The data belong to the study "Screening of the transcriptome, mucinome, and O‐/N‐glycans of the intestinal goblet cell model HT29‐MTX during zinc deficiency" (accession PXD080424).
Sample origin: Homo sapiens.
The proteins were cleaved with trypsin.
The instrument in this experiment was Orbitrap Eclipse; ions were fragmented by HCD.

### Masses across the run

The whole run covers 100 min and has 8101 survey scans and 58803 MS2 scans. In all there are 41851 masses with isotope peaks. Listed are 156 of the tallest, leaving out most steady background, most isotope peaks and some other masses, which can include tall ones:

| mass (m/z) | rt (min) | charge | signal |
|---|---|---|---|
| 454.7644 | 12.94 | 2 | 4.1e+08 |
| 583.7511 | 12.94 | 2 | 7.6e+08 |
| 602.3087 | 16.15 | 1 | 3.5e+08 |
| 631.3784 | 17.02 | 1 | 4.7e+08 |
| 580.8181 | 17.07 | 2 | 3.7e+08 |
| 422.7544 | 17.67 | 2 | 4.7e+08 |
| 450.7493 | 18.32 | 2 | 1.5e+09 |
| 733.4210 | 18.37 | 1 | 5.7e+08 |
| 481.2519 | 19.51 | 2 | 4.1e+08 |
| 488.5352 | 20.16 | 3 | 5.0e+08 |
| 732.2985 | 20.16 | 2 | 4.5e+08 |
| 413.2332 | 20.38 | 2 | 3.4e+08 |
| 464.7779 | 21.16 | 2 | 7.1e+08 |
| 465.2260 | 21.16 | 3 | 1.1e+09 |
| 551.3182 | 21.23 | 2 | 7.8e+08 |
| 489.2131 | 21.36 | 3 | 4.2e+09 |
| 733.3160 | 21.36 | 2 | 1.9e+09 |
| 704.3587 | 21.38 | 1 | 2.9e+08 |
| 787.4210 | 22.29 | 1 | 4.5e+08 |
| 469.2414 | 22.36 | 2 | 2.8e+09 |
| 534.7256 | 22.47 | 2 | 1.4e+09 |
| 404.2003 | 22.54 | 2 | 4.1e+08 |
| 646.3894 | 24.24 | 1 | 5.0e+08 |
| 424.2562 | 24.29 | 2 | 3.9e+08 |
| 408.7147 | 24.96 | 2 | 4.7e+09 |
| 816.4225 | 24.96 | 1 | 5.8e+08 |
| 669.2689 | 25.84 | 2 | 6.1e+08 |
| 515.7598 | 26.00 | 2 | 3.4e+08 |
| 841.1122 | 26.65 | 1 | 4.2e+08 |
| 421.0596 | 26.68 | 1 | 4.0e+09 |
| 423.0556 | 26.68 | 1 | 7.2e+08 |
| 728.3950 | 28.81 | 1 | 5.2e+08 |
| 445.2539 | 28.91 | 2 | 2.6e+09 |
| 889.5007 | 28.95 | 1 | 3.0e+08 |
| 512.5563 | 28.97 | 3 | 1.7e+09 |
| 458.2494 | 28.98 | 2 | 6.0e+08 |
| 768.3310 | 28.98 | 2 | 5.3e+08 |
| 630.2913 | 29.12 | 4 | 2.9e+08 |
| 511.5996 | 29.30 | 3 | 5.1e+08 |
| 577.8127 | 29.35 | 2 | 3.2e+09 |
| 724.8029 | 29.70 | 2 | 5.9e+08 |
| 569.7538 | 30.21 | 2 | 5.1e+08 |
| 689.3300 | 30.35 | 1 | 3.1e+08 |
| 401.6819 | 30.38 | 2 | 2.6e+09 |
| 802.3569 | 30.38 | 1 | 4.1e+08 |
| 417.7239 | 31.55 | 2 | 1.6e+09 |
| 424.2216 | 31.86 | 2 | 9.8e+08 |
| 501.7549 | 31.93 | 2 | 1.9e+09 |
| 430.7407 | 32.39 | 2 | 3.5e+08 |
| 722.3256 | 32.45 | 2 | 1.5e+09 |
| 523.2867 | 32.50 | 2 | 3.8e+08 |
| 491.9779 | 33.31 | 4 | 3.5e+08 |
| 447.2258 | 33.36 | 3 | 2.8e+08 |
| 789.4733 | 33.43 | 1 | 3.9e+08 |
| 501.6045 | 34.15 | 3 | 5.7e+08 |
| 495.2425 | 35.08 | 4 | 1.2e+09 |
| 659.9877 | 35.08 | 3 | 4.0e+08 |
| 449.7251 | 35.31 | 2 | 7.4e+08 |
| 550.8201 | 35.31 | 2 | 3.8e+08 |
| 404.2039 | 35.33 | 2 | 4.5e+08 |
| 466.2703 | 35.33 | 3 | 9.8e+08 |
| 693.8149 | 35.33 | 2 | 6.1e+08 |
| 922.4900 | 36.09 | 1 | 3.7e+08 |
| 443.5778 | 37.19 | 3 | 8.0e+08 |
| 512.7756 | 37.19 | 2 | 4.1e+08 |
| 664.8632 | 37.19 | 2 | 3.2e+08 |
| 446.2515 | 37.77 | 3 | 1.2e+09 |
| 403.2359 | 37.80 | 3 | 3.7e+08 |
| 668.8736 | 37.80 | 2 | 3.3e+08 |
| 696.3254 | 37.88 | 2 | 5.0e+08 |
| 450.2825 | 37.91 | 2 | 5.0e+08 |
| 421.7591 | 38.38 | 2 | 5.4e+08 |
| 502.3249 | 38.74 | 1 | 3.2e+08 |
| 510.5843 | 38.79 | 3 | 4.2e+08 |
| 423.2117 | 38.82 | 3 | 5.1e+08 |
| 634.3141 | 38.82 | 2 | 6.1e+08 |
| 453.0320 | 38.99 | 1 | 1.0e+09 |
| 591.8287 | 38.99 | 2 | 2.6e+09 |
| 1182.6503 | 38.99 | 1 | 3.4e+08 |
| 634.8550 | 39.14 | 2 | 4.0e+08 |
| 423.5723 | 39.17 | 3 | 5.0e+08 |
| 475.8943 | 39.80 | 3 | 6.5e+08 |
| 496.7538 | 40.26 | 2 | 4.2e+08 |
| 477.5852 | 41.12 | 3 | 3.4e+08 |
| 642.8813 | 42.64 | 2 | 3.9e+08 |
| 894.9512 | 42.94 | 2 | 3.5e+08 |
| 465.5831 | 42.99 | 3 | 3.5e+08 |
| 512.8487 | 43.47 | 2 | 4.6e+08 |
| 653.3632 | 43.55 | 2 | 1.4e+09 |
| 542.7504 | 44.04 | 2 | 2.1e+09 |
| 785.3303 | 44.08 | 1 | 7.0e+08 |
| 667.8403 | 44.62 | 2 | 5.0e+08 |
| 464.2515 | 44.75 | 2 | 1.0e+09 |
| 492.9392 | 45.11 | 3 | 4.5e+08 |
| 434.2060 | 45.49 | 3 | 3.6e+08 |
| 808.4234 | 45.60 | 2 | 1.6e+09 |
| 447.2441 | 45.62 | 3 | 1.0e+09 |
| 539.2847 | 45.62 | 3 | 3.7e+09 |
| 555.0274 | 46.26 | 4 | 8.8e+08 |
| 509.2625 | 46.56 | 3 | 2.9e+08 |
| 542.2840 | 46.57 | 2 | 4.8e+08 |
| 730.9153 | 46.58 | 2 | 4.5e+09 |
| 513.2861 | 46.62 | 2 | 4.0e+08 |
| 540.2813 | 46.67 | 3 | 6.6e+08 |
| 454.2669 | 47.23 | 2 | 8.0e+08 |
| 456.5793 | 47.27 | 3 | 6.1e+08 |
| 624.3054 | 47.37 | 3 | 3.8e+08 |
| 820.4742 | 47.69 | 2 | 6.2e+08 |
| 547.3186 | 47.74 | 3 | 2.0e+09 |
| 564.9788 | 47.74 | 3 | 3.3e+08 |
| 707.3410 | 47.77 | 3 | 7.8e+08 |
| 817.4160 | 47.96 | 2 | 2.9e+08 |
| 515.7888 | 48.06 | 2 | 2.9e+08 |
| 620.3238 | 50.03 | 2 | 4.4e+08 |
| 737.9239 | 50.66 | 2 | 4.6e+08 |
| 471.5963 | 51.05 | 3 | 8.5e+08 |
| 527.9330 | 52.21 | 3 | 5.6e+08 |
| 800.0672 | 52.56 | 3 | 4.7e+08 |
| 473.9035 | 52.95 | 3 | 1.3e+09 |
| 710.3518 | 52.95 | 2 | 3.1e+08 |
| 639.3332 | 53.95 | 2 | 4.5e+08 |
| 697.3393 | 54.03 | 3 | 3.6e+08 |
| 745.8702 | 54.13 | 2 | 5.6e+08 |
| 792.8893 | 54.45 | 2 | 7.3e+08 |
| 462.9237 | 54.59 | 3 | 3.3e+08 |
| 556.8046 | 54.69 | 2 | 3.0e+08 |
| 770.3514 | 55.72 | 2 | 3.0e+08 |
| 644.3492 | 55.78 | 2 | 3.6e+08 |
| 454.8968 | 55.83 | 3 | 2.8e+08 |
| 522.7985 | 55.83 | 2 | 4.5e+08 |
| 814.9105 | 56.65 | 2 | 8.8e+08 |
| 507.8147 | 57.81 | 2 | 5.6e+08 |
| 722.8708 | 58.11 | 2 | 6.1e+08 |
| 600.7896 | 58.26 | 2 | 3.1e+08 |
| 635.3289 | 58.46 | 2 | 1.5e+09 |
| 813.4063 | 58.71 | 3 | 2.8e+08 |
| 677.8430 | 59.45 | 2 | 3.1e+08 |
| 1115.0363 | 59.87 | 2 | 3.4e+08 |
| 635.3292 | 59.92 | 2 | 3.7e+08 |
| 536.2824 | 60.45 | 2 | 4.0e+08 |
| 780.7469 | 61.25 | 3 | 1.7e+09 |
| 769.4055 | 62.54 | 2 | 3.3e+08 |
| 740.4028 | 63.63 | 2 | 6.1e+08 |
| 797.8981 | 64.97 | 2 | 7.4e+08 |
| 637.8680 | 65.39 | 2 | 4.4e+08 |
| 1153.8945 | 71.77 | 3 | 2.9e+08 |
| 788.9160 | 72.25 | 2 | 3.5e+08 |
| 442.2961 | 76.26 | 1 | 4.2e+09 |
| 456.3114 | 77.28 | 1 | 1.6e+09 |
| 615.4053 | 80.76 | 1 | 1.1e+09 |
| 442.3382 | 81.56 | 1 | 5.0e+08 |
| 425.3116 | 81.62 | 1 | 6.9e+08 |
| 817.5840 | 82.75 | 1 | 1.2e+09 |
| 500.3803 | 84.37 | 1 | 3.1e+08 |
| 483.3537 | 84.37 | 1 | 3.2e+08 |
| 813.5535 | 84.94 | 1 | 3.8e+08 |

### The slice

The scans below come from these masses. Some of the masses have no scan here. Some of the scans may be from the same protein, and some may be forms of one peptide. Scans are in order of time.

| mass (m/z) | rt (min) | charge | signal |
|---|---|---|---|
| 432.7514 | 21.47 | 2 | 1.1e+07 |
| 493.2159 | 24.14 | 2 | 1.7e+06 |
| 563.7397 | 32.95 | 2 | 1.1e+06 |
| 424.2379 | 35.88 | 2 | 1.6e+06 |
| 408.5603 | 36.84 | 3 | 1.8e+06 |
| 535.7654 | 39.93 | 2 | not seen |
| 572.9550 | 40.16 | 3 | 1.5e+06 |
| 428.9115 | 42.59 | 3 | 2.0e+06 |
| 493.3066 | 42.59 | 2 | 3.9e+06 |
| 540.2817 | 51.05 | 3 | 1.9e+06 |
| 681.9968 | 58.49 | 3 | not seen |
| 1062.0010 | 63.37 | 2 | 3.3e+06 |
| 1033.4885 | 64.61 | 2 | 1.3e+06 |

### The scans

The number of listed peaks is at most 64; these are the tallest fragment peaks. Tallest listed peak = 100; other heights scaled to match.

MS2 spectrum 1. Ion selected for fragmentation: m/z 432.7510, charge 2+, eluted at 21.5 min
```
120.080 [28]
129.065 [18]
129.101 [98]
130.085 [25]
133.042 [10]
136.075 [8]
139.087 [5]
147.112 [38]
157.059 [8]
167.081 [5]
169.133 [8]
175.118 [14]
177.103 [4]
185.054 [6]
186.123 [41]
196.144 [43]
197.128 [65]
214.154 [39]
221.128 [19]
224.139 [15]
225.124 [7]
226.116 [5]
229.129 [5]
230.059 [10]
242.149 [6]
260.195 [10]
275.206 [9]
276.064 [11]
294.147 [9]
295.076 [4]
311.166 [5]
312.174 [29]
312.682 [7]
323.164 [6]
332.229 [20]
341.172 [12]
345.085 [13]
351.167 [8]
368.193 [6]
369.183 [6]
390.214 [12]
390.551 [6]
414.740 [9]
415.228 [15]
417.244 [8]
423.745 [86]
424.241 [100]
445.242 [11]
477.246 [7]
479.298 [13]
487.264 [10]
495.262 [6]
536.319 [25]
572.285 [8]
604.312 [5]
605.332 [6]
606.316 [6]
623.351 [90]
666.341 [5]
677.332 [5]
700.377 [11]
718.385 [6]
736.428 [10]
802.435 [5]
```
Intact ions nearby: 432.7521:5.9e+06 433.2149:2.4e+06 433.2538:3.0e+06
Assignment: QISGFGKK
Estimated confidence: very high
Assignments:
```
120.080 [28] imm F
129.065 [18] unknown
129.101 [98] y1-H2O
130.085 [25] y1-NH3
133.042 [10] unknown
136.075 [8] unknown
139.087 [5] unknown
147.112 [38] y1
157.059 [8] unknown
167.081 [5] unknown
169.133 [8] unknown
175.118 [14] unknown
177.103 [4] unknown
185.054 [6] unknown
186.123 [41] int(GK)
196.144 [43] unknown
197.128 [65] unknown
214.154 [39] a2
221.128 [19] unknown
224.139 [15] b2-H2O
225.124 [7] b2-NH3
226.116 [5] unknown
229.129 [5] unknown
230.059 [10] unknown
242.149 [6] b2
260.195 [10] unknown
275.206 [9] y2
276.064 [11] unknown
294.147 [9] unknown
295.076 [4] unknown
311.166 [5] b3-H2O
312.174 [29] y6^2
312.682 [7] unknown
323.164 [6] unknown
332.229 [20] y3
341.172 [12] unknown
345.085 [13] unknown
351.167 [8] unknown
368.193 [6] b4-H2O
369.183 [6] b4-NH3
390.214 [12] int(GFGK)
390.551 [6] unknown
414.740 [9] unknown
415.228 [15] unknown
417.244 [8] unknown
423.745 [86] precursor-H2O^2
424.241 [100] precursor-NH3^2
445.242 [11] unknown
477.246 [7] unknown
479.298 [13] y4
487.264 [10] unknown
495.262 [6] unknown
536.319 [25] y5
572.285 [8] b6-H2O
604.312 [5] unknown
605.332 [6] y6-H2O
606.316 [6] y6-NH3
623.351 [90] y6
666.341 [5] unknown
677.332 [5] unknown
700.377 [11] b7-H2O
718.385 [6] b7
736.428 [10] y7
802.435 [5] unknown
```

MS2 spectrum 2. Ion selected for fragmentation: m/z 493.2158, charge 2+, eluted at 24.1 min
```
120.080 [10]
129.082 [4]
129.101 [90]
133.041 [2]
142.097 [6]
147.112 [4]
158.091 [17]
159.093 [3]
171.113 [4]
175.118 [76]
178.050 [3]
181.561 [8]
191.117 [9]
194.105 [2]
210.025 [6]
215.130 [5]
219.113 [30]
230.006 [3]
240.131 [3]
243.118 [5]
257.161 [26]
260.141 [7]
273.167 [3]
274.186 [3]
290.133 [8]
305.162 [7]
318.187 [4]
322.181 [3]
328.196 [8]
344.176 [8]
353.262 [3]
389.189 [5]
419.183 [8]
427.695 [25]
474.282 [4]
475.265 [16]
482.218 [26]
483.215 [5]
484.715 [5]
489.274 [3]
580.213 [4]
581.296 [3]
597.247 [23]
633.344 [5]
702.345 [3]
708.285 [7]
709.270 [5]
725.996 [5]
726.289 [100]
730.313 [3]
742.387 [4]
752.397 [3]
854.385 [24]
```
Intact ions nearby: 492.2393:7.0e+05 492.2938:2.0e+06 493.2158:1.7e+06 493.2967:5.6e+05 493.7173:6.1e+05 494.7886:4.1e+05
Assignment: MKEDC[Carbamidomethyl]FR
Estimated confidence: very high
Assignments:
```
120.080 [10] imm F
129.082 [4] unknown
129.101 [90] unknown
133.041 [2] unknown
142.097 [6] unknown
147.112 [4] unknown
158.091 [17] y1-NH3
159.093 [3] y1-NH3 M+1
171.113 [4] unknown
175.118 [76] y1
178.050 [3] unknown
181.561 [8] unknown
191.117 [9] unknown
194.105 [2] unknown
210.025 [6] unknown
215.130 [5] unknown
219.113 [30] unknown
230.006 [3] unknown
240.131 [3] unknown
243.118 [5] b2-NH3
257.161 [26] unknown
260.141 [7] b2
273.167 [3] unknown
274.186 [3] unknown
290.133 [8] unknown
305.162 [7] y2-NH3
318.187 [4] unknown
322.181 [3] unknown
328.196 [8] unknown
344.176 [8] unknown
353.262 [3] unknown
389.189 [5] b3
419.183 [8] y6-NH3^2
427.695 [25] y6^2
474.282 [4] unknown
475.265 [16] unknown
482.218 [26] y3
483.215 [5] unknown
484.715 [5] unknown
489.274 [3] unknown
580.213 [4] y4-NH3
581.296 [3] unknown
597.247 [23] y4
633.344 [5] unknown
702.345 [3] unknown
708.285 [7] y5-H2O
709.270 [5] y5-NH3
725.996 [5] unknown
726.289 [100] y5
730.313 [3] unknown
742.387 [4] unknown
752.397 [3] unknown
854.385 [24] y6
```

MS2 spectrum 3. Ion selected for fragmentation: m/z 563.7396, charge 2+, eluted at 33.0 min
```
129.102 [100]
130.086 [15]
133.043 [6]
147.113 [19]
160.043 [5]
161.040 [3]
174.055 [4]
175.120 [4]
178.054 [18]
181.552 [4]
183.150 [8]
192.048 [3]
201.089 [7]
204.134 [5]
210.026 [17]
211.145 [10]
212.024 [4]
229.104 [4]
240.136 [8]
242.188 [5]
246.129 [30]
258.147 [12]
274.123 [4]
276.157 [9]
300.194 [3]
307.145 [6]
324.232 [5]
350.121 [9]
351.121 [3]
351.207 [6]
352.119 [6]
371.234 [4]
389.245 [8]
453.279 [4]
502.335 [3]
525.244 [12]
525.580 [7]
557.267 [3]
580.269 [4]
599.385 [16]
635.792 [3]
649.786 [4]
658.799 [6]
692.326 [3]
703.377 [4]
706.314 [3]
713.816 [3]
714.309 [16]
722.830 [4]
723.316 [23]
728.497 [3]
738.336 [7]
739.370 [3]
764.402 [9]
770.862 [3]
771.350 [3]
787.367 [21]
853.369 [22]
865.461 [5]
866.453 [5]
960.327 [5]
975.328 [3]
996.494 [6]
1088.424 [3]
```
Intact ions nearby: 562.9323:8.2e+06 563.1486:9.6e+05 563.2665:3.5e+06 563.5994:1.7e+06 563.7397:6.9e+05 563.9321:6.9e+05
Assignment: unknown

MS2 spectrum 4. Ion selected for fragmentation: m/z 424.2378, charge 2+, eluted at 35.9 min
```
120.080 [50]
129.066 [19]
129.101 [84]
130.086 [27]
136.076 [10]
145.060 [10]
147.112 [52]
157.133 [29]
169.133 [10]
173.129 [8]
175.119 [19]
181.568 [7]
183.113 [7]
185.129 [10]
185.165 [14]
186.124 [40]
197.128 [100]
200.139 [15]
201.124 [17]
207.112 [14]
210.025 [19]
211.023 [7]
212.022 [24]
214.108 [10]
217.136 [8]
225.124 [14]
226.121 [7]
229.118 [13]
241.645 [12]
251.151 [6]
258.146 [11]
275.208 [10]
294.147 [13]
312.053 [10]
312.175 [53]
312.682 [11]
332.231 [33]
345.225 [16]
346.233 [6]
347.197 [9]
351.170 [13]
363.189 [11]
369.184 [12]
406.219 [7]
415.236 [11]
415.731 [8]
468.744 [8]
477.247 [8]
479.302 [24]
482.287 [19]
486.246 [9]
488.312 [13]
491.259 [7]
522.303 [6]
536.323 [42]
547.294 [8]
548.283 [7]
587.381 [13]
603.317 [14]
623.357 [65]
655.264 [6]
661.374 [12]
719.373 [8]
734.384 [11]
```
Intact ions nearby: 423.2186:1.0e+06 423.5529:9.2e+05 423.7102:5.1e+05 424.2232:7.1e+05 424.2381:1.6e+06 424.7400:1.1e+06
Relative to scan 1, this peptide measures about 17.03 Da lighter. Shared peaks include scan 1's y1, y2, y3, y4, y5, y6 and y6^2. Moved by the same mass: that scan's b2 to 225.124.
Assignment: [Gln->pyro-Glu]-QISGFGKK
Estimated confidence: very high
Assignments:
```
120.080 [50] imm F
129.066 [19] unknown
129.101 [84] y1-H2O
130.086 [27] y1-NH3
136.076 [10] unknown
145.060 [10] int(SG)
147.112 [52] y1
157.133 [29] unknown
169.133 [10] unknown
173.129 [8] int(IS-CO)
175.119 [19] unknown
181.568 [7] unknown
183.113 [7] int(IS-H2O)
185.129 [10] unknown
185.165 [14] unknown
186.124 [40] int(GK)
197.128 [100] a2
200.139 [15] unknown
201.124 [17] int(IS)
207.112 [14] b2-H2O
210.025 [19] unknown
211.023 [7] unknown
212.022 [24] unknown
214.108 [10] unknown
217.136 [8] unknown
225.124 [14] b2
226.121 [7] unknown
229.118 [13] unknown
241.645 [12] unknown
251.151 [6] unknown
258.146 [11] int(ISG)
275.208 [10] y2
294.147 [13] b3-H2O
312.053 [10] unknown
312.175 [53] y6^2
312.682 [11] unknown
332.231 [33] y3
345.225 [16] unknown
346.233 [6] unknown
347.197 [9] unknown
351.170 [13] b4-H2O
363.189 [11] unknown
369.184 [12] b4
406.219 [7] unknown
415.236 [11] precursor-H2O^2
415.731 [8] precursor-NH3^2
468.744 [8] unknown
477.247 [8] unknown
479.302 [24] y4
482.287 [19] unknown
486.246 [9] unknown
488.312 [13] unknown
491.259 [7] unknown
522.303 [6] unknown
536.323 [42] y5
547.294 [8] unknown
548.283 [7] unknown
587.381 [13] unknown
603.317 [14] unknown
623.357 [65] y6
655.264 [6] unknown
661.374 [12] unknown
719.373 [8] unknown
734.384 [11] unknown
```

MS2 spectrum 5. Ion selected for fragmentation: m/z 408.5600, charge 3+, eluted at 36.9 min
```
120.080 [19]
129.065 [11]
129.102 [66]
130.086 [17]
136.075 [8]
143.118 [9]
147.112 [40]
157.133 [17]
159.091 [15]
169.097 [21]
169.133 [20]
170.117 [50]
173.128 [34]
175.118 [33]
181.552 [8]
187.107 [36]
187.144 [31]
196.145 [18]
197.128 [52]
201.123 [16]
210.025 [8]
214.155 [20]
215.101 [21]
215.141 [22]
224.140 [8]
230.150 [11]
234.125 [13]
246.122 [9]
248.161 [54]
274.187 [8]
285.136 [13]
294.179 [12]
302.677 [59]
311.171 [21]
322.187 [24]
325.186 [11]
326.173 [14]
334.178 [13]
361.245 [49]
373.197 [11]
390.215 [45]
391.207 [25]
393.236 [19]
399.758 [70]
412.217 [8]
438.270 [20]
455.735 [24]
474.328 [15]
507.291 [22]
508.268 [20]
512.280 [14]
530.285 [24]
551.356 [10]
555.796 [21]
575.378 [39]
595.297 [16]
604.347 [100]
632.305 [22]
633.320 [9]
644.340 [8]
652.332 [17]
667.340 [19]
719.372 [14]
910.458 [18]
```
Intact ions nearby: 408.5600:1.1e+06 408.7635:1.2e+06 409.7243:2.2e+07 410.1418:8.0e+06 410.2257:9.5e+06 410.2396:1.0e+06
Assignment: ISLSGVHHFAR
Estimated confidence: very high
Assignments:
```
120.080 [19] imm F
129.065 [11] unknown
129.102 [66] unknown
130.086 [17] unknown
136.075 [8] unknown
143.118 [9] unknown
147.112 [40] unknown
157.133 [17] unknown
159.091 [15] unknown
169.097 [21] unknown
169.133 [20] unknown
170.117 [50] unknown
173.128 [34] a2
175.118 [33] y1
181.552 [8] unknown
187.107 [36] unknown
187.144 [31] unknown
196.145 [18] unknown
197.128 [52] unknown
201.123 [16] b2
210.025 [8] unknown
214.155 [20] unknown
215.101 [21] unknown
215.141 [22] unknown
224.140 [8] unknown
230.150 [11] unknown
234.125 [13] unknown
246.122 [9] unknown
248.161 [54] unknown
274.187 [8] unknown
285.136 [13] unknown
294.179 [12] unknown
302.677 [59] unknown
311.171 [21] unknown
322.187 [24] unknown
325.186 [11] unknown
326.173 [14] unknown
334.178 [13] y5^2
361.245 [49] unknown
373.197 [11] unknown
390.215 [45] unknown
391.207 [25] unknown
393.236 [19] unknown
399.758 [70] unknown
412.217 [8] y7^2
438.270 [20] unknown
455.735 [24] y8^2
474.328 [15] unknown
507.291 [22] unknown
508.268 [20] unknown
512.280 [14] y9^2
530.285 [24] y4
551.356 [10] unknown
555.796 [21] y10^2
575.378 [39] unknown
595.297 [16] unknown
604.347 [100] unknown
632.305 [22] unknown
633.320 [9] unknown
644.340 [8] unknown
652.332 [17] unknown
667.340 [19] y5
719.372 [14] unknown
910.458 [18] y8
```

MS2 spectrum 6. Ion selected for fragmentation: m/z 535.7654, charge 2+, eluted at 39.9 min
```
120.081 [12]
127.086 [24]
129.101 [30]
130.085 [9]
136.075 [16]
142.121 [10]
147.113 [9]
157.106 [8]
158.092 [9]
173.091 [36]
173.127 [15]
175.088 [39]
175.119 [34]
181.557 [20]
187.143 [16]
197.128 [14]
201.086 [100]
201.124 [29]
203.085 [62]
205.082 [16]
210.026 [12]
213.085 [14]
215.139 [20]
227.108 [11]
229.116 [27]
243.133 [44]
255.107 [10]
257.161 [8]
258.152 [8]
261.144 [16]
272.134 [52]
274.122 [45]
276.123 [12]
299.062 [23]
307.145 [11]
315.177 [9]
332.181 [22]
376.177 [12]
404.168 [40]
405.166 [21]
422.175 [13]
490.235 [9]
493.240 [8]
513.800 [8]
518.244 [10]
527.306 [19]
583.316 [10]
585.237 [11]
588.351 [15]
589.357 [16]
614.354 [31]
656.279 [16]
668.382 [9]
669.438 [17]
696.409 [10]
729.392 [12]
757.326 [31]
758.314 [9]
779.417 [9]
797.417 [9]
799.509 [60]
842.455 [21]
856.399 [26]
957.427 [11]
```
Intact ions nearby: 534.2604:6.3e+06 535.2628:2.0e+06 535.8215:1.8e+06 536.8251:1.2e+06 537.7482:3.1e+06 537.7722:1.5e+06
Assignment: LTVTAYDCGK
Estimated confidence: very high
Assignments:
```
120.081 [12] unknown
127.086 [24] unknown
129.101 [30] y1-H2O
130.085 [9] y1-NH3
136.075 [16] imm Y
142.121 [10] unknown
147.113 [9] y1
157.106 [8] unknown
158.092 [9] unknown
173.091 [36] unknown
173.127 [15] unknown
175.088 [39] unknown
175.119 [34] unknown
181.557 [20] unknown
187.143 [16] a2
197.128 [14] b2-H2O
201.086 [100] unknown
201.124 [29] unknown
203.085 [62] unknown
205.082 [16] unknown
210.026 [12] unknown
213.085 [14] unknown
215.139 [20] b2
227.108 [11] unknown
229.116 [27] unknown
243.133 [44] unknown
255.107 [10] unknown
257.161 [8] unknown
258.152 [8] unknown
261.144 [16] unknown
272.134 [52] unknown
274.122 [45] unknown
276.123 [12] unknown
299.062 [23] unknown
307.145 [11] y3
315.177 [9] unknown
332.181 [22] unknown
376.177 [12] unknown
404.168 [40] y4-H2O
405.166 [21] unknown
422.175 [13] y4
490.235 [9] unknown
493.240 [8] unknown
513.800 [8] unknown
518.244 [10] unknown
527.306 [19] unknown
583.316 [10] unknown
585.237 [11] y5
588.351 [15] unknown
589.357 [16] unknown
614.354 [31] unknown
656.279 [16] y6
668.382 [9] unknown
669.438 [17] unknown
696.409 [10] unknown
729.392 [12] unknown
757.326 [31] y7
758.314 [9] unknown
779.417 [9] unknown
797.417 [9] unknown
799.509 [60] unknown
842.455 [21] unknown
856.399 [26] y8
957.427 [11] y9
```

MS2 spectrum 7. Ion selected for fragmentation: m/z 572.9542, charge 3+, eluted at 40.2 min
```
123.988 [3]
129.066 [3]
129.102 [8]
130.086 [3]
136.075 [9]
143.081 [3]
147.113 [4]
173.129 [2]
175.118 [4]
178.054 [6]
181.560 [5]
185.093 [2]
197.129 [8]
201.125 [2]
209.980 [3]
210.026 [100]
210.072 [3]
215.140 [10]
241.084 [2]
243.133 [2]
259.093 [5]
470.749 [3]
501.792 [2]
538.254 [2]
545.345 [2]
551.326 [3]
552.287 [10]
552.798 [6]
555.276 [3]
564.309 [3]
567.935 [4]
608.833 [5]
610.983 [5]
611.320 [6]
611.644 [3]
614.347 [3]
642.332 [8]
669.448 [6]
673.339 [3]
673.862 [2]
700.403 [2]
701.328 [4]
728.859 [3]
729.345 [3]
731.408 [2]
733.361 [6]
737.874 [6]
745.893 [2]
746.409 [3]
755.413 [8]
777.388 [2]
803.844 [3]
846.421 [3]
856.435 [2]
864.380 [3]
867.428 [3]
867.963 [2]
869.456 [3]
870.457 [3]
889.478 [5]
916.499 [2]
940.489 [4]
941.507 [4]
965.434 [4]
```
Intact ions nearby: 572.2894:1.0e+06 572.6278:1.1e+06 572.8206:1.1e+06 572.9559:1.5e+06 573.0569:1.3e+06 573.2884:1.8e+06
Assignment: EIEELYANPREPEK
Estimated confidence: very high
Assignments:
```
123.988 [3] unknown
129.066 [3] unknown
129.102 [8] y1-H2O
130.086 [3] y1-NH3
136.075 [9] imm Y
143.081 [3] unknown
147.113 [4] y1
173.129 [2] unknown
175.118 [4] unknown
178.054 [6] unknown
181.560 [5] unknown
185.093 [2] unknown
197.129 [8] unknown
201.125 [2] unknown
209.980 [3] unknown
210.026 [100] unknown
210.072 [3] unknown
215.140 [10] a2
241.084 [2] unknown
243.133 [2] b2
259.093 [5] unknown
470.749 [3] y8^2
501.792 [2] unknown
538.254 [2] unknown
545.345 [2] unknown
551.326 [3] unknown
552.287 [10] y9^2
552.798 [6] unknown
555.276 [3] unknown
564.309 [3] unknown
567.935 [4] unknown
608.833 [5] y10^2
610.983 [5] unknown
611.320 [6] unknown
611.644 [3] unknown
614.347 [3] unknown
642.332 [8] unknown
669.448 [6] unknown
673.339 [3] y11^2
673.862 [2] unknown
700.403 [2] unknown
701.328 [4] unknown
728.859 [3] y12-H2O^2
729.345 [3] y12-NH3^2
731.408 [2] unknown
733.361 [6] unknown
737.874 [6] y12^2
745.893 [2] unknown
746.409 [3] unknown
755.413 [8] y6
777.388 [2] unknown
803.844 [3] unknown
846.421 [3] unknown
856.435 [2] unknown
864.380 [3] unknown
867.428 [3] unknown
867.963 [2] unknown
869.456 [3] y7
870.457 [3] y7 M+1
889.478 [5] unknown
916.499 [2] unknown
940.489 [4] y8
941.507 [4] unknown
965.434 [4] unknown
```

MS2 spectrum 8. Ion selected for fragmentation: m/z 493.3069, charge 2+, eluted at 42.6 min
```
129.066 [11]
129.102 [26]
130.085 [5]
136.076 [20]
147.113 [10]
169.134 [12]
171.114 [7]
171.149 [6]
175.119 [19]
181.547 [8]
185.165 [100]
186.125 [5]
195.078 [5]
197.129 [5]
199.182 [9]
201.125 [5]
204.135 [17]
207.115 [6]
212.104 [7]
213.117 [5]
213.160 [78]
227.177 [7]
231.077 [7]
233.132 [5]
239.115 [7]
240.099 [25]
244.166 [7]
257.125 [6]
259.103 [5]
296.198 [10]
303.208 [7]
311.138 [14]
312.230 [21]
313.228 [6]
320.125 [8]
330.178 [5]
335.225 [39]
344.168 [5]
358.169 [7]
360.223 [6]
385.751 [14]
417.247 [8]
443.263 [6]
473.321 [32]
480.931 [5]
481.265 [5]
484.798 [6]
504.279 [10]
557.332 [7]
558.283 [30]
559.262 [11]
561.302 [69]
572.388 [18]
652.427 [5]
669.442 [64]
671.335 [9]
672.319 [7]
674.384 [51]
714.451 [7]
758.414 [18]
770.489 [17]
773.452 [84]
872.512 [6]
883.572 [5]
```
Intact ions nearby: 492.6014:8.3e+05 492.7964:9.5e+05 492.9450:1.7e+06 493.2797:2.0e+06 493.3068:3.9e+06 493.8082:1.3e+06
Assignment: LVVLGSGGVGK
Estimated confidence: very high
Assignments:
```
129.066 [11] unknown
129.102 [26] y1-H2O
130.085 [5] y1-NH3
136.076 [20] unknown
147.113 [10] y1
169.134 [12] unknown
171.114 [7] int(LG)
171.149 [6] unknown
175.119 [19] unknown
181.547 [8] unknown
185.165 [100] a2
186.125 [5] y2-H2O
195.078 [5] unknown
197.129 [5] unknown
199.182 [9] unknown
201.125 [5] unknown
204.135 [17] y2
207.115 [6] unknown
212.104 [7] unknown
213.117 [5] unknown
213.160 [78] b2
227.177 [7] unknown
231.077 [7] unknown
233.132 [5] unknown
239.115 [7] unknown
240.099 [25] unknown
244.166 [7] unknown
257.125 [6] unknown
259.103 [5] int(GSGG)
296.198 [10] unknown
303.208 [7] unknown
311.138 [14] unknown
312.230 [21] b3
313.228 [6] unknown
320.125 [8] unknown
330.178 [5] unknown
335.225 [39] unknown
344.168 [5] unknown
358.169 [7] unknown
360.223 [6] y4
385.751 [14] unknown
417.247 [8] y5
443.263 [6] unknown
473.321 [32] unknown
480.931 [5] unknown
481.265 [5] unknown
484.798 [6] precursor-NH3^2
504.279 [10] y6
557.332 [7] unknown
558.283 [30] unknown
559.262 [11] unknown
561.302 [69] y7
572.388 [18] unknown
652.427 [5] unknown
669.442 [64] unknown
671.335 [9] unknown
672.319 [7] unknown
674.384 [51] y8
714.451 [7] unknown
758.414 [18] unknown
770.489 [17] unknown
773.452 [84] y9
872.512 [6] y10
883.572 [5] unknown
```

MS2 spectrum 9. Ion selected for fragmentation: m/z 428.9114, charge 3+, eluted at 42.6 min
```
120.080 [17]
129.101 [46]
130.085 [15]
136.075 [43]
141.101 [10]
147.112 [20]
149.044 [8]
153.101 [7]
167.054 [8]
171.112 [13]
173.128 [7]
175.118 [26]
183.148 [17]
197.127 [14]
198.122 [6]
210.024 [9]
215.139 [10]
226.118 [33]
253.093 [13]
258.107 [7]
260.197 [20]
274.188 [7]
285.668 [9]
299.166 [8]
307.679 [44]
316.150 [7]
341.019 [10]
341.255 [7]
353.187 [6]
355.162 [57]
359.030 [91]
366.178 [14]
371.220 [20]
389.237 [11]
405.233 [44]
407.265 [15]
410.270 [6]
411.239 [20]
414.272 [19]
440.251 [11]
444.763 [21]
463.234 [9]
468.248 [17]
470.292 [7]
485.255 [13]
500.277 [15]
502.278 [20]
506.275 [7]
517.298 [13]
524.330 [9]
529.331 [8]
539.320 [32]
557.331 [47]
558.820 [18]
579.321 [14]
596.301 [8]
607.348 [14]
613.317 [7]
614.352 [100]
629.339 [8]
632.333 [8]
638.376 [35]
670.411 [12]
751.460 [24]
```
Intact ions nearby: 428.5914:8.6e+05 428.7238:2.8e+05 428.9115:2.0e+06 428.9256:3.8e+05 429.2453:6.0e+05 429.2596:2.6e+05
Assignment: APLDHINLHVR
Estimated confidence: very high
Assignments:
```
120.080 [17] unknown
129.101 [46] unknown
130.085 [15] unknown
136.075 [43] unknown
141.101 [10] a2
147.112 [20] unknown
149.044 [8] unknown
153.101 [7] unknown
167.054 [8] unknown
171.112 [13] unknown
173.128 [7] unknown
175.118 [26] y1
183.148 [17] unknown
197.127 [14] unknown
198.122 [6] unknown
210.024 [9] unknown
215.139 [10] unknown
226.118 [33] unknown
253.093 [13] unknown
258.107 [7] unknown
260.197 [20] unknown
274.188 [7] y2
285.668 [9] unknown
299.166 [8] unknown
307.679 [44] unknown
316.150 [7] unknown
341.019 [10] unknown
341.255 [7] unknown
353.187 [6] unknown
355.162 [57] unknown
359.030 [91] unknown
366.178 [14] unknown
371.220 [20] unknown
389.237 [11] unknown
405.233 [44] y10^3
407.265 [15] unknown
410.270 [6] unknown
411.239 [20] unknown
414.272 [19] unknown
440.251 [11] unknown
444.763 [21] y7^2
463.234 [9] unknown
468.248 [17] unknown
470.292 [7] unknown
485.255 [13] unknown
500.277 [15] unknown
502.278 [20] y8^2
506.275 [7] b9^2
517.298 [13] unknown
524.330 [9] y4
529.331 [8] unknown
539.320 [32] unknown
557.331 [47] unknown
558.820 [18] y9^2
579.321 [14] unknown
596.301 [8] unknown
607.348 [14] y10^2
613.317 [7] unknown
614.352 [100] unknown
629.339 [8] b6-H2O
632.333 [8] unknown
638.376 [35] y5
670.411 [12] unknown
751.460 [24] y6
```
Probably mixed in: KLVESLPQEIK [z=3] - y1 147.112, y2 260.197, b3 341.255, y4 517.298, b5 557.331, y5 614.352

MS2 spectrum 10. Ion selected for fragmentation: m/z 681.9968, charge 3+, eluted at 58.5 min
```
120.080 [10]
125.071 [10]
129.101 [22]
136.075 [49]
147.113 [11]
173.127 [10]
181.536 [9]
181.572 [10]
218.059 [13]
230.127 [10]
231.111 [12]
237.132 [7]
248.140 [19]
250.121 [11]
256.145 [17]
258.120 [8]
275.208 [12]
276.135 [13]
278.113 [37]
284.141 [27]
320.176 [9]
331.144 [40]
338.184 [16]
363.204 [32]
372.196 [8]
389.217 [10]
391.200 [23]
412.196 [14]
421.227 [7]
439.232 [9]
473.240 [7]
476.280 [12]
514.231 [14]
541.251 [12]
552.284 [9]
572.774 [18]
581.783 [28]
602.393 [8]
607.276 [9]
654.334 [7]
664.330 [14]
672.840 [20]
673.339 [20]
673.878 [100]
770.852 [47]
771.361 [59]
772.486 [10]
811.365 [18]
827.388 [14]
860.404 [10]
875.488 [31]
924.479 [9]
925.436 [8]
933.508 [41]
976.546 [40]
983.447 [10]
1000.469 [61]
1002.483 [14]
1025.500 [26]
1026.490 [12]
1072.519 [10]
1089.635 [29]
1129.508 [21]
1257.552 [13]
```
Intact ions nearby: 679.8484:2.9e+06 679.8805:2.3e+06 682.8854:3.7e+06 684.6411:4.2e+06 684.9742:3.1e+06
Assignment: GGYILPWQEPAMNTHSSR
Estimated confidence: high
Assignments:
```
120.080 [10] unknown
125.071 [10] unknown
129.101 [22] unknown
136.075 [49] imm Y
147.113 [11] unknown
173.127 [10] unknown
181.536 [9] unknown
181.572 [10] unknown
218.059 [13] unknown
230.127 [10] unknown
231.111 [12] unknown
237.132 [7] unknown
248.140 [19] unknown
250.121 [11] a3
256.145 [17] unknown
258.120 [8] unknown
275.208 [12] unknown
276.135 [13] unknown
278.113 [37] b3
284.141 [27] unknown
320.176 [9] unknown
331.144 [40] unknown
338.184 [16] unknown
363.204 [32] a4
372.196 [8] unknown
389.217 [10] unknown
391.200 [23] b4
412.196 [14] int(PWQ)
421.227 [7] unknown
439.232 [9] unknown
473.240 [7] unknown
476.280 [12] unknown
514.231 [14] unknown
541.251 [12] unknown
552.284 [9] unknown
572.774 [18] unknown
581.783 [28] unknown
602.393 [8] unknown
607.276 [9] unknown
654.334 [7] unknown
664.330 [14] unknown
672.840 [20] unknown
673.339 [20] unknown
673.878 [100] unknown
770.852 [47] y13^2
771.361 [59] unknown
772.486 [10] unknown
811.365 [18] unknown
827.388 [14] y14^2
860.404 [10] unknown
875.488 [31] unknown
924.479 [9] unknown
925.436 [8] unknown
933.508 [41] unknown
976.546 [40] unknown
983.447 [10] y9-NH3
1000.469 [61] y9
1002.483 [14] unknown
1025.500 [26] unknown
1026.490 [12] b9-H2O
1072.519 [10] unknown
1089.635 [29] unknown
1129.508 [21] y10
1257.552 [13] y11
```

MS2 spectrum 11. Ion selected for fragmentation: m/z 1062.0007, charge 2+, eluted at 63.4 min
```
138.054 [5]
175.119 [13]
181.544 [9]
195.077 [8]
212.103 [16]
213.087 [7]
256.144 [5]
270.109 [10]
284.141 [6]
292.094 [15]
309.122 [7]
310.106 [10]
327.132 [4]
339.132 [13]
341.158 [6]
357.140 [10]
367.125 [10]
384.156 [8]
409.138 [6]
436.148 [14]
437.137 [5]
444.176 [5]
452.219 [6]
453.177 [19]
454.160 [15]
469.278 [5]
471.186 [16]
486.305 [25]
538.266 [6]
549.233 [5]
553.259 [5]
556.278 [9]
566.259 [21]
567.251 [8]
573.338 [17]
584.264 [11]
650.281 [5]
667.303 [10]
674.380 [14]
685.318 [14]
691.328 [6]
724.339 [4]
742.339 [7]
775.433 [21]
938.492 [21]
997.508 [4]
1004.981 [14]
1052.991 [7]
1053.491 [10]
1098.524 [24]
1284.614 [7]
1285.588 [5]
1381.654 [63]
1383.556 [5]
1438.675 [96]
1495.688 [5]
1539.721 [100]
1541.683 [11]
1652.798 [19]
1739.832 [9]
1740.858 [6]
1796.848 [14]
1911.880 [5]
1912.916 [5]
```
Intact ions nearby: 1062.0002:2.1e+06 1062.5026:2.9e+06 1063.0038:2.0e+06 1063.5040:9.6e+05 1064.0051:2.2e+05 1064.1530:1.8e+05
Assignment: NPDGSITGPWC[Carbamidomethyl]YTTSPTLR
Estimated confidence: very high
Assignments:
```
138.054 [5] unknown
175.119 [13] y1
181.544 [9] unknown
195.077 [8] b2-NH3
212.103 [16] b2
213.087 [7] int(PD)
256.144 [5] int(PW-CO)
270.109 [10] int(PDG)
284.141 [6] int(PW)
292.094 [15] unknown
309.122 [7] b3-H2O
310.106 [10] b3-NH3
327.132 [4] b3
339.132 [13] unknown
341.158 [6] int(GPW)
357.140 [10] int(PDGS)
367.125 [10] b4-NH3
384.156 [8] b4
409.138 [6] unknown
436.148 [14] unknown
437.137 [5] unknown
444.176 [5] unknown
452.219 [6] unknown
453.177 [19] b5-H2O
454.160 [15] b5-NH3
469.278 [5] y4-NH3
471.186 [16] b5
486.305 [25] y4
538.266 [6] unknown
549.233 [5] unknown
553.259 [5] unknown
556.278 [9] unknown
566.259 [21] b6-H2O
567.251 [8] b6-NH3
573.338 [17] y5
584.264 [11] b6
650.281 [5] unknown
667.303 [10] b7-H2O
674.380 [14] y6
685.318 [14] b7
691.328 [6] y11^2
724.339 [4] b8-H2O
742.339 [7] b8
775.433 [21] y7
938.492 [21] y8
997.508 [4] unknown
1004.981 [14] y18^2
1052.991 [7] precursor-H2O^2
1053.491 [10] precursor-NH3^2
1098.524 [24] y9
1284.614 [7] y10
1285.588 [5] unknown
1381.654 [63] y11
1383.556 [5] unknown
1438.675 [96] y12
1495.688 [5] unknown
1539.721 [100] y13
1541.683 [11] unknown
1652.798 [19] y14
1739.832 [9] y15
1740.858 [6] unknown
1796.848 [14] y16
1911.880 [5] y17
1912.916 [5] unknown
```

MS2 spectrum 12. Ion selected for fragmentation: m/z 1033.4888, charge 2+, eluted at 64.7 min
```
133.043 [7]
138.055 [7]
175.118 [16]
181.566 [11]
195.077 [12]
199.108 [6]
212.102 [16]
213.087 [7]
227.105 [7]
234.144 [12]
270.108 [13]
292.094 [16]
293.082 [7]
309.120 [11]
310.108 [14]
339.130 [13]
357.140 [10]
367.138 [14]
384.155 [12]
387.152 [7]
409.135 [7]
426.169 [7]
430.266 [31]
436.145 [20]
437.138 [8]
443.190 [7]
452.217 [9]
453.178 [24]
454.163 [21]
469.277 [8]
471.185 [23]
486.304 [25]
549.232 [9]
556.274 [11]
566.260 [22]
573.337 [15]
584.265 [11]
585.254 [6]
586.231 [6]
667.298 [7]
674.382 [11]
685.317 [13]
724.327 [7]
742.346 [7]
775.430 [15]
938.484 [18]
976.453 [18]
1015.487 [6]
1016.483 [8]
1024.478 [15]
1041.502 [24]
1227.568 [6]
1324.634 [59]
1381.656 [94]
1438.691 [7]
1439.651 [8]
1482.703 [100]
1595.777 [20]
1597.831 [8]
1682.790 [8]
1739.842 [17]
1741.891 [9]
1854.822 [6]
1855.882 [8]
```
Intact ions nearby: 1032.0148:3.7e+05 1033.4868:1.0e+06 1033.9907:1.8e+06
Compared with scan 11, the neutral mass is about 57.02 Da lighter. The peaks in common include scan 11's b7, b8, y1, y4, y5, y6, y7 and y8. Moved by the same mass: scan 11's y9 to 1041.502, y10 to 1227.568, y11 to 1324.634, y12 to 1381.656, y13 to 1482.703.
Assignment: NPDGSITGPWCYTTSPTLR
Estimated confidence: very high
Assignments:
```
133.043 [7] unknown
138.055 [7] unknown
175.118 [16] y1
181.566 [11] unknown
195.077 [12] b2-NH3
199.108 [6] int(PT)
212.102 [16] b2
213.087 [7] int(PD)
227.105 [7] unknown
234.144 [12] unknown
270.108 [13] int(PDG)
292.094 [16] unknown
293.082 [7] unknown
309.120 [11] b3-H2O
310.108 [14] b3-NH3
339.130 [13] unknown
357.140 [10] int(PDGS)
367.138 [14] unknown
384.155 [12] b4
387.152 [7] unknown
409.135 [7] unknown
426.169 [7] unknown
430.266 [31] unknown
436.145 [20] unknown
437.138 [8] unknown
443.190 [7] a5
452.217 [9] unknown
453.178 [24] b5-H2O
454.163 [21] b5-NH3
469.277 [8] y4-NH3
471.185 [23] b5
486.304 [25] y4
549.232 [9] unknown
556.274 [11] a6
566.260 [22] b6-H2O
573.337 [15] y5
584.265 [11] b6
585.254 [6] unknown
586.231 [6] unknown
667.298 [7] b7-H2O
674.382 [11] y6
685.317 [13] b7
724.327 [7] b8-H2O
742.346 [7] b8
775.430 [15] y7
938.484 [18] y8
976.453 [18] y18^2
1015.487 [6] unknown
1016.483 [8] unknown
1024.478 [15] precursor-H2O^2
1041.502 [24] y9
1227.568 [6] y10
1324.634 [59] y11
1381.656 [94] y12
1438.691 [7] unknown
1439.651 [8] unknown
1482.703 [100] y13
1595.777 [20] y14
1597.831 [8] unknown
1682.790 [8] y15
1739.842 [17] y16
1741.891 [9] unknown
1854.822 [6] unknown
1855.882 [8] unknown
```

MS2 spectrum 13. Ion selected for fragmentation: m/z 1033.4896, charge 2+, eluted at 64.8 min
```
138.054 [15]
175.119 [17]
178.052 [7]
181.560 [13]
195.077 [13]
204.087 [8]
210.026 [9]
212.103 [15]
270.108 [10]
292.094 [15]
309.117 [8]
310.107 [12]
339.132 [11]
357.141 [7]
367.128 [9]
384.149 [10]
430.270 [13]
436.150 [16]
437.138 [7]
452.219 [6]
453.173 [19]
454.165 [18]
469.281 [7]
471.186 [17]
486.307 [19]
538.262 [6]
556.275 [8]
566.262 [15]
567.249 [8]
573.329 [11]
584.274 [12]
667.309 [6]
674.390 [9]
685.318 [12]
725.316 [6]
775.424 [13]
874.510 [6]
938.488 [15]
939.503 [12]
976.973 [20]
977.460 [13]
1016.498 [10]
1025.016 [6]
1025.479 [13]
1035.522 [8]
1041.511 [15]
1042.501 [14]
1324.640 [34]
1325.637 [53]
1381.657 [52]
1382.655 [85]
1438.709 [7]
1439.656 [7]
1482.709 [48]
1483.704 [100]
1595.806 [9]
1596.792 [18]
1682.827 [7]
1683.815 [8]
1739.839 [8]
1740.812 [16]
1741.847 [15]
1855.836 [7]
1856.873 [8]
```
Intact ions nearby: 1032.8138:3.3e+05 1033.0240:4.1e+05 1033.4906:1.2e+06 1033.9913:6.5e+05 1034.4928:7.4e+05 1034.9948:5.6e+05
Same precursor as scan 12 and at about the same time. Recurring here: scan 12's y7, y8, y9, y11, y12, y13, y14 and y16.
Assignment: NPDGSITGPWCYTTSPTLR
Estimated confidence: very high
Assignments:
```
138.054 [15] unknown
175.119 [17] y1
178.052 [7] unknown
181.560 [13] unknown
195.077 [13] b2-NH3
204.087 [8] unknown
210.026 [9] unknown
212.103 [15] b2
270.108 [10] int(PDG)
292.094 [15] unknown
309.117 [8] b3-H2O
310.107 [12] b3-NH3
339.132 [11] unknown
357.141 [7] int(PDGS)
367.128 [9] b4-NH3
384.149 [10] b4
430.270 [13] unknown
436.150 [16] unknown
437.138 [7] unknown
452.219 [6] unknown
453.173 [19] b5-H2O
454.165 [18] b5-NH3
469.281 [7] y4-NH3
471.186 [17] b5
486.307 [19] y4
538.262 [6] unknown
556.275 [8] a6
566.262 [15] b6-H2O
567.249 [8] b6-NH3
573.329 [11] y5
584.274 [12] b6
667.309 [6] b7-H2O
674.390 [9] y6
685.318 [12] b7
725.316 [6] b8-NH3
775.424 [13] y7
874.510 [6] unknown
938.488 [15] y8
939.503 [12] unknown
976.973 [20] unknown
977.460 [13] unknown
1016.498 [10] unknown
1025.016 [6] unknown
1025.479 [13] b10
1035.522 [8] unknown
1041.511 [15] y9
1042.501 [14] unknown
1324.640 [34] y11
1325.637 [53] y11 M+1
1381.657 [52] y12
1382.655 [85] y12 M+1
1438.709 [7] unknown
1439.656 [7] unknown
1482.709 [48] y13
1483.704 [100] unknown
1595.806 [9] y14
1596.792 [18] unknown
1682.827 [7] y15
1683.815 [8] unknown
1739.839 [8] y16
1740.812 [16] unknown
1741.847 [15] unknown
1855.836 [7] unknown
1856.873 [8] unknown
```

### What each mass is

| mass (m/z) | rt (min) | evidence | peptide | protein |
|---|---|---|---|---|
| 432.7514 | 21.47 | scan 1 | QISGFGKK | CD46 |
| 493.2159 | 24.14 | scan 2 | MKEDC[Carbamidomethyl]FR | CTSC |
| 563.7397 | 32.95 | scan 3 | not assigned | - |
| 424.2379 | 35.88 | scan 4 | [Gln->pyro-Glu]-QISGFGKK | CD46 |
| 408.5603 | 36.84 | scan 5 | ISLSGVHHFAR | CLSTN1 |
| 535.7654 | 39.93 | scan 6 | LTVTAYDCGK | CLSTN1 |
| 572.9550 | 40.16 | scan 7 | EIEELYANPREPEK | MGAM2 |
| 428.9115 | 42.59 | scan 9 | APLDHINLHVR | MGAM2 (or a close relative) |
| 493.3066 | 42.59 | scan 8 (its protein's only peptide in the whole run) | LVVLGSGGVGK | RAP1A (or a close relative) (rests on one peptide) |
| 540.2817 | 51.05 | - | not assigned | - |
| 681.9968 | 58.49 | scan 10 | GGYILPWQEPAMNTHSSR | MGAM2 |
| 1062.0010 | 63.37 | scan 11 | NPDGSITGPWC[Carbamidomethyl]YTTSPTLR | F2 of Bos taurus, a contaminant |
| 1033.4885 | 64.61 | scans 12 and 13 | NPDGSITGPWCYTTSPTLR | F2 of Bos taurus, a contaminant |

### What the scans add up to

- Scans 5 and 6: 2 peptides of Calsyntenin-1 (CLSTN1, O94985). These scans cover residues 235-244 and 655-665 of its 981 residues.
- Scans 7, 9 and 10: 3 peptides of Probable maltase-glucoamylase 2 (MGAM2, Q2M2H8). These scans cover residues 1352-1365 and 1656-1684 of its 2515 residues. 1 of the peptides could also come from a close relative.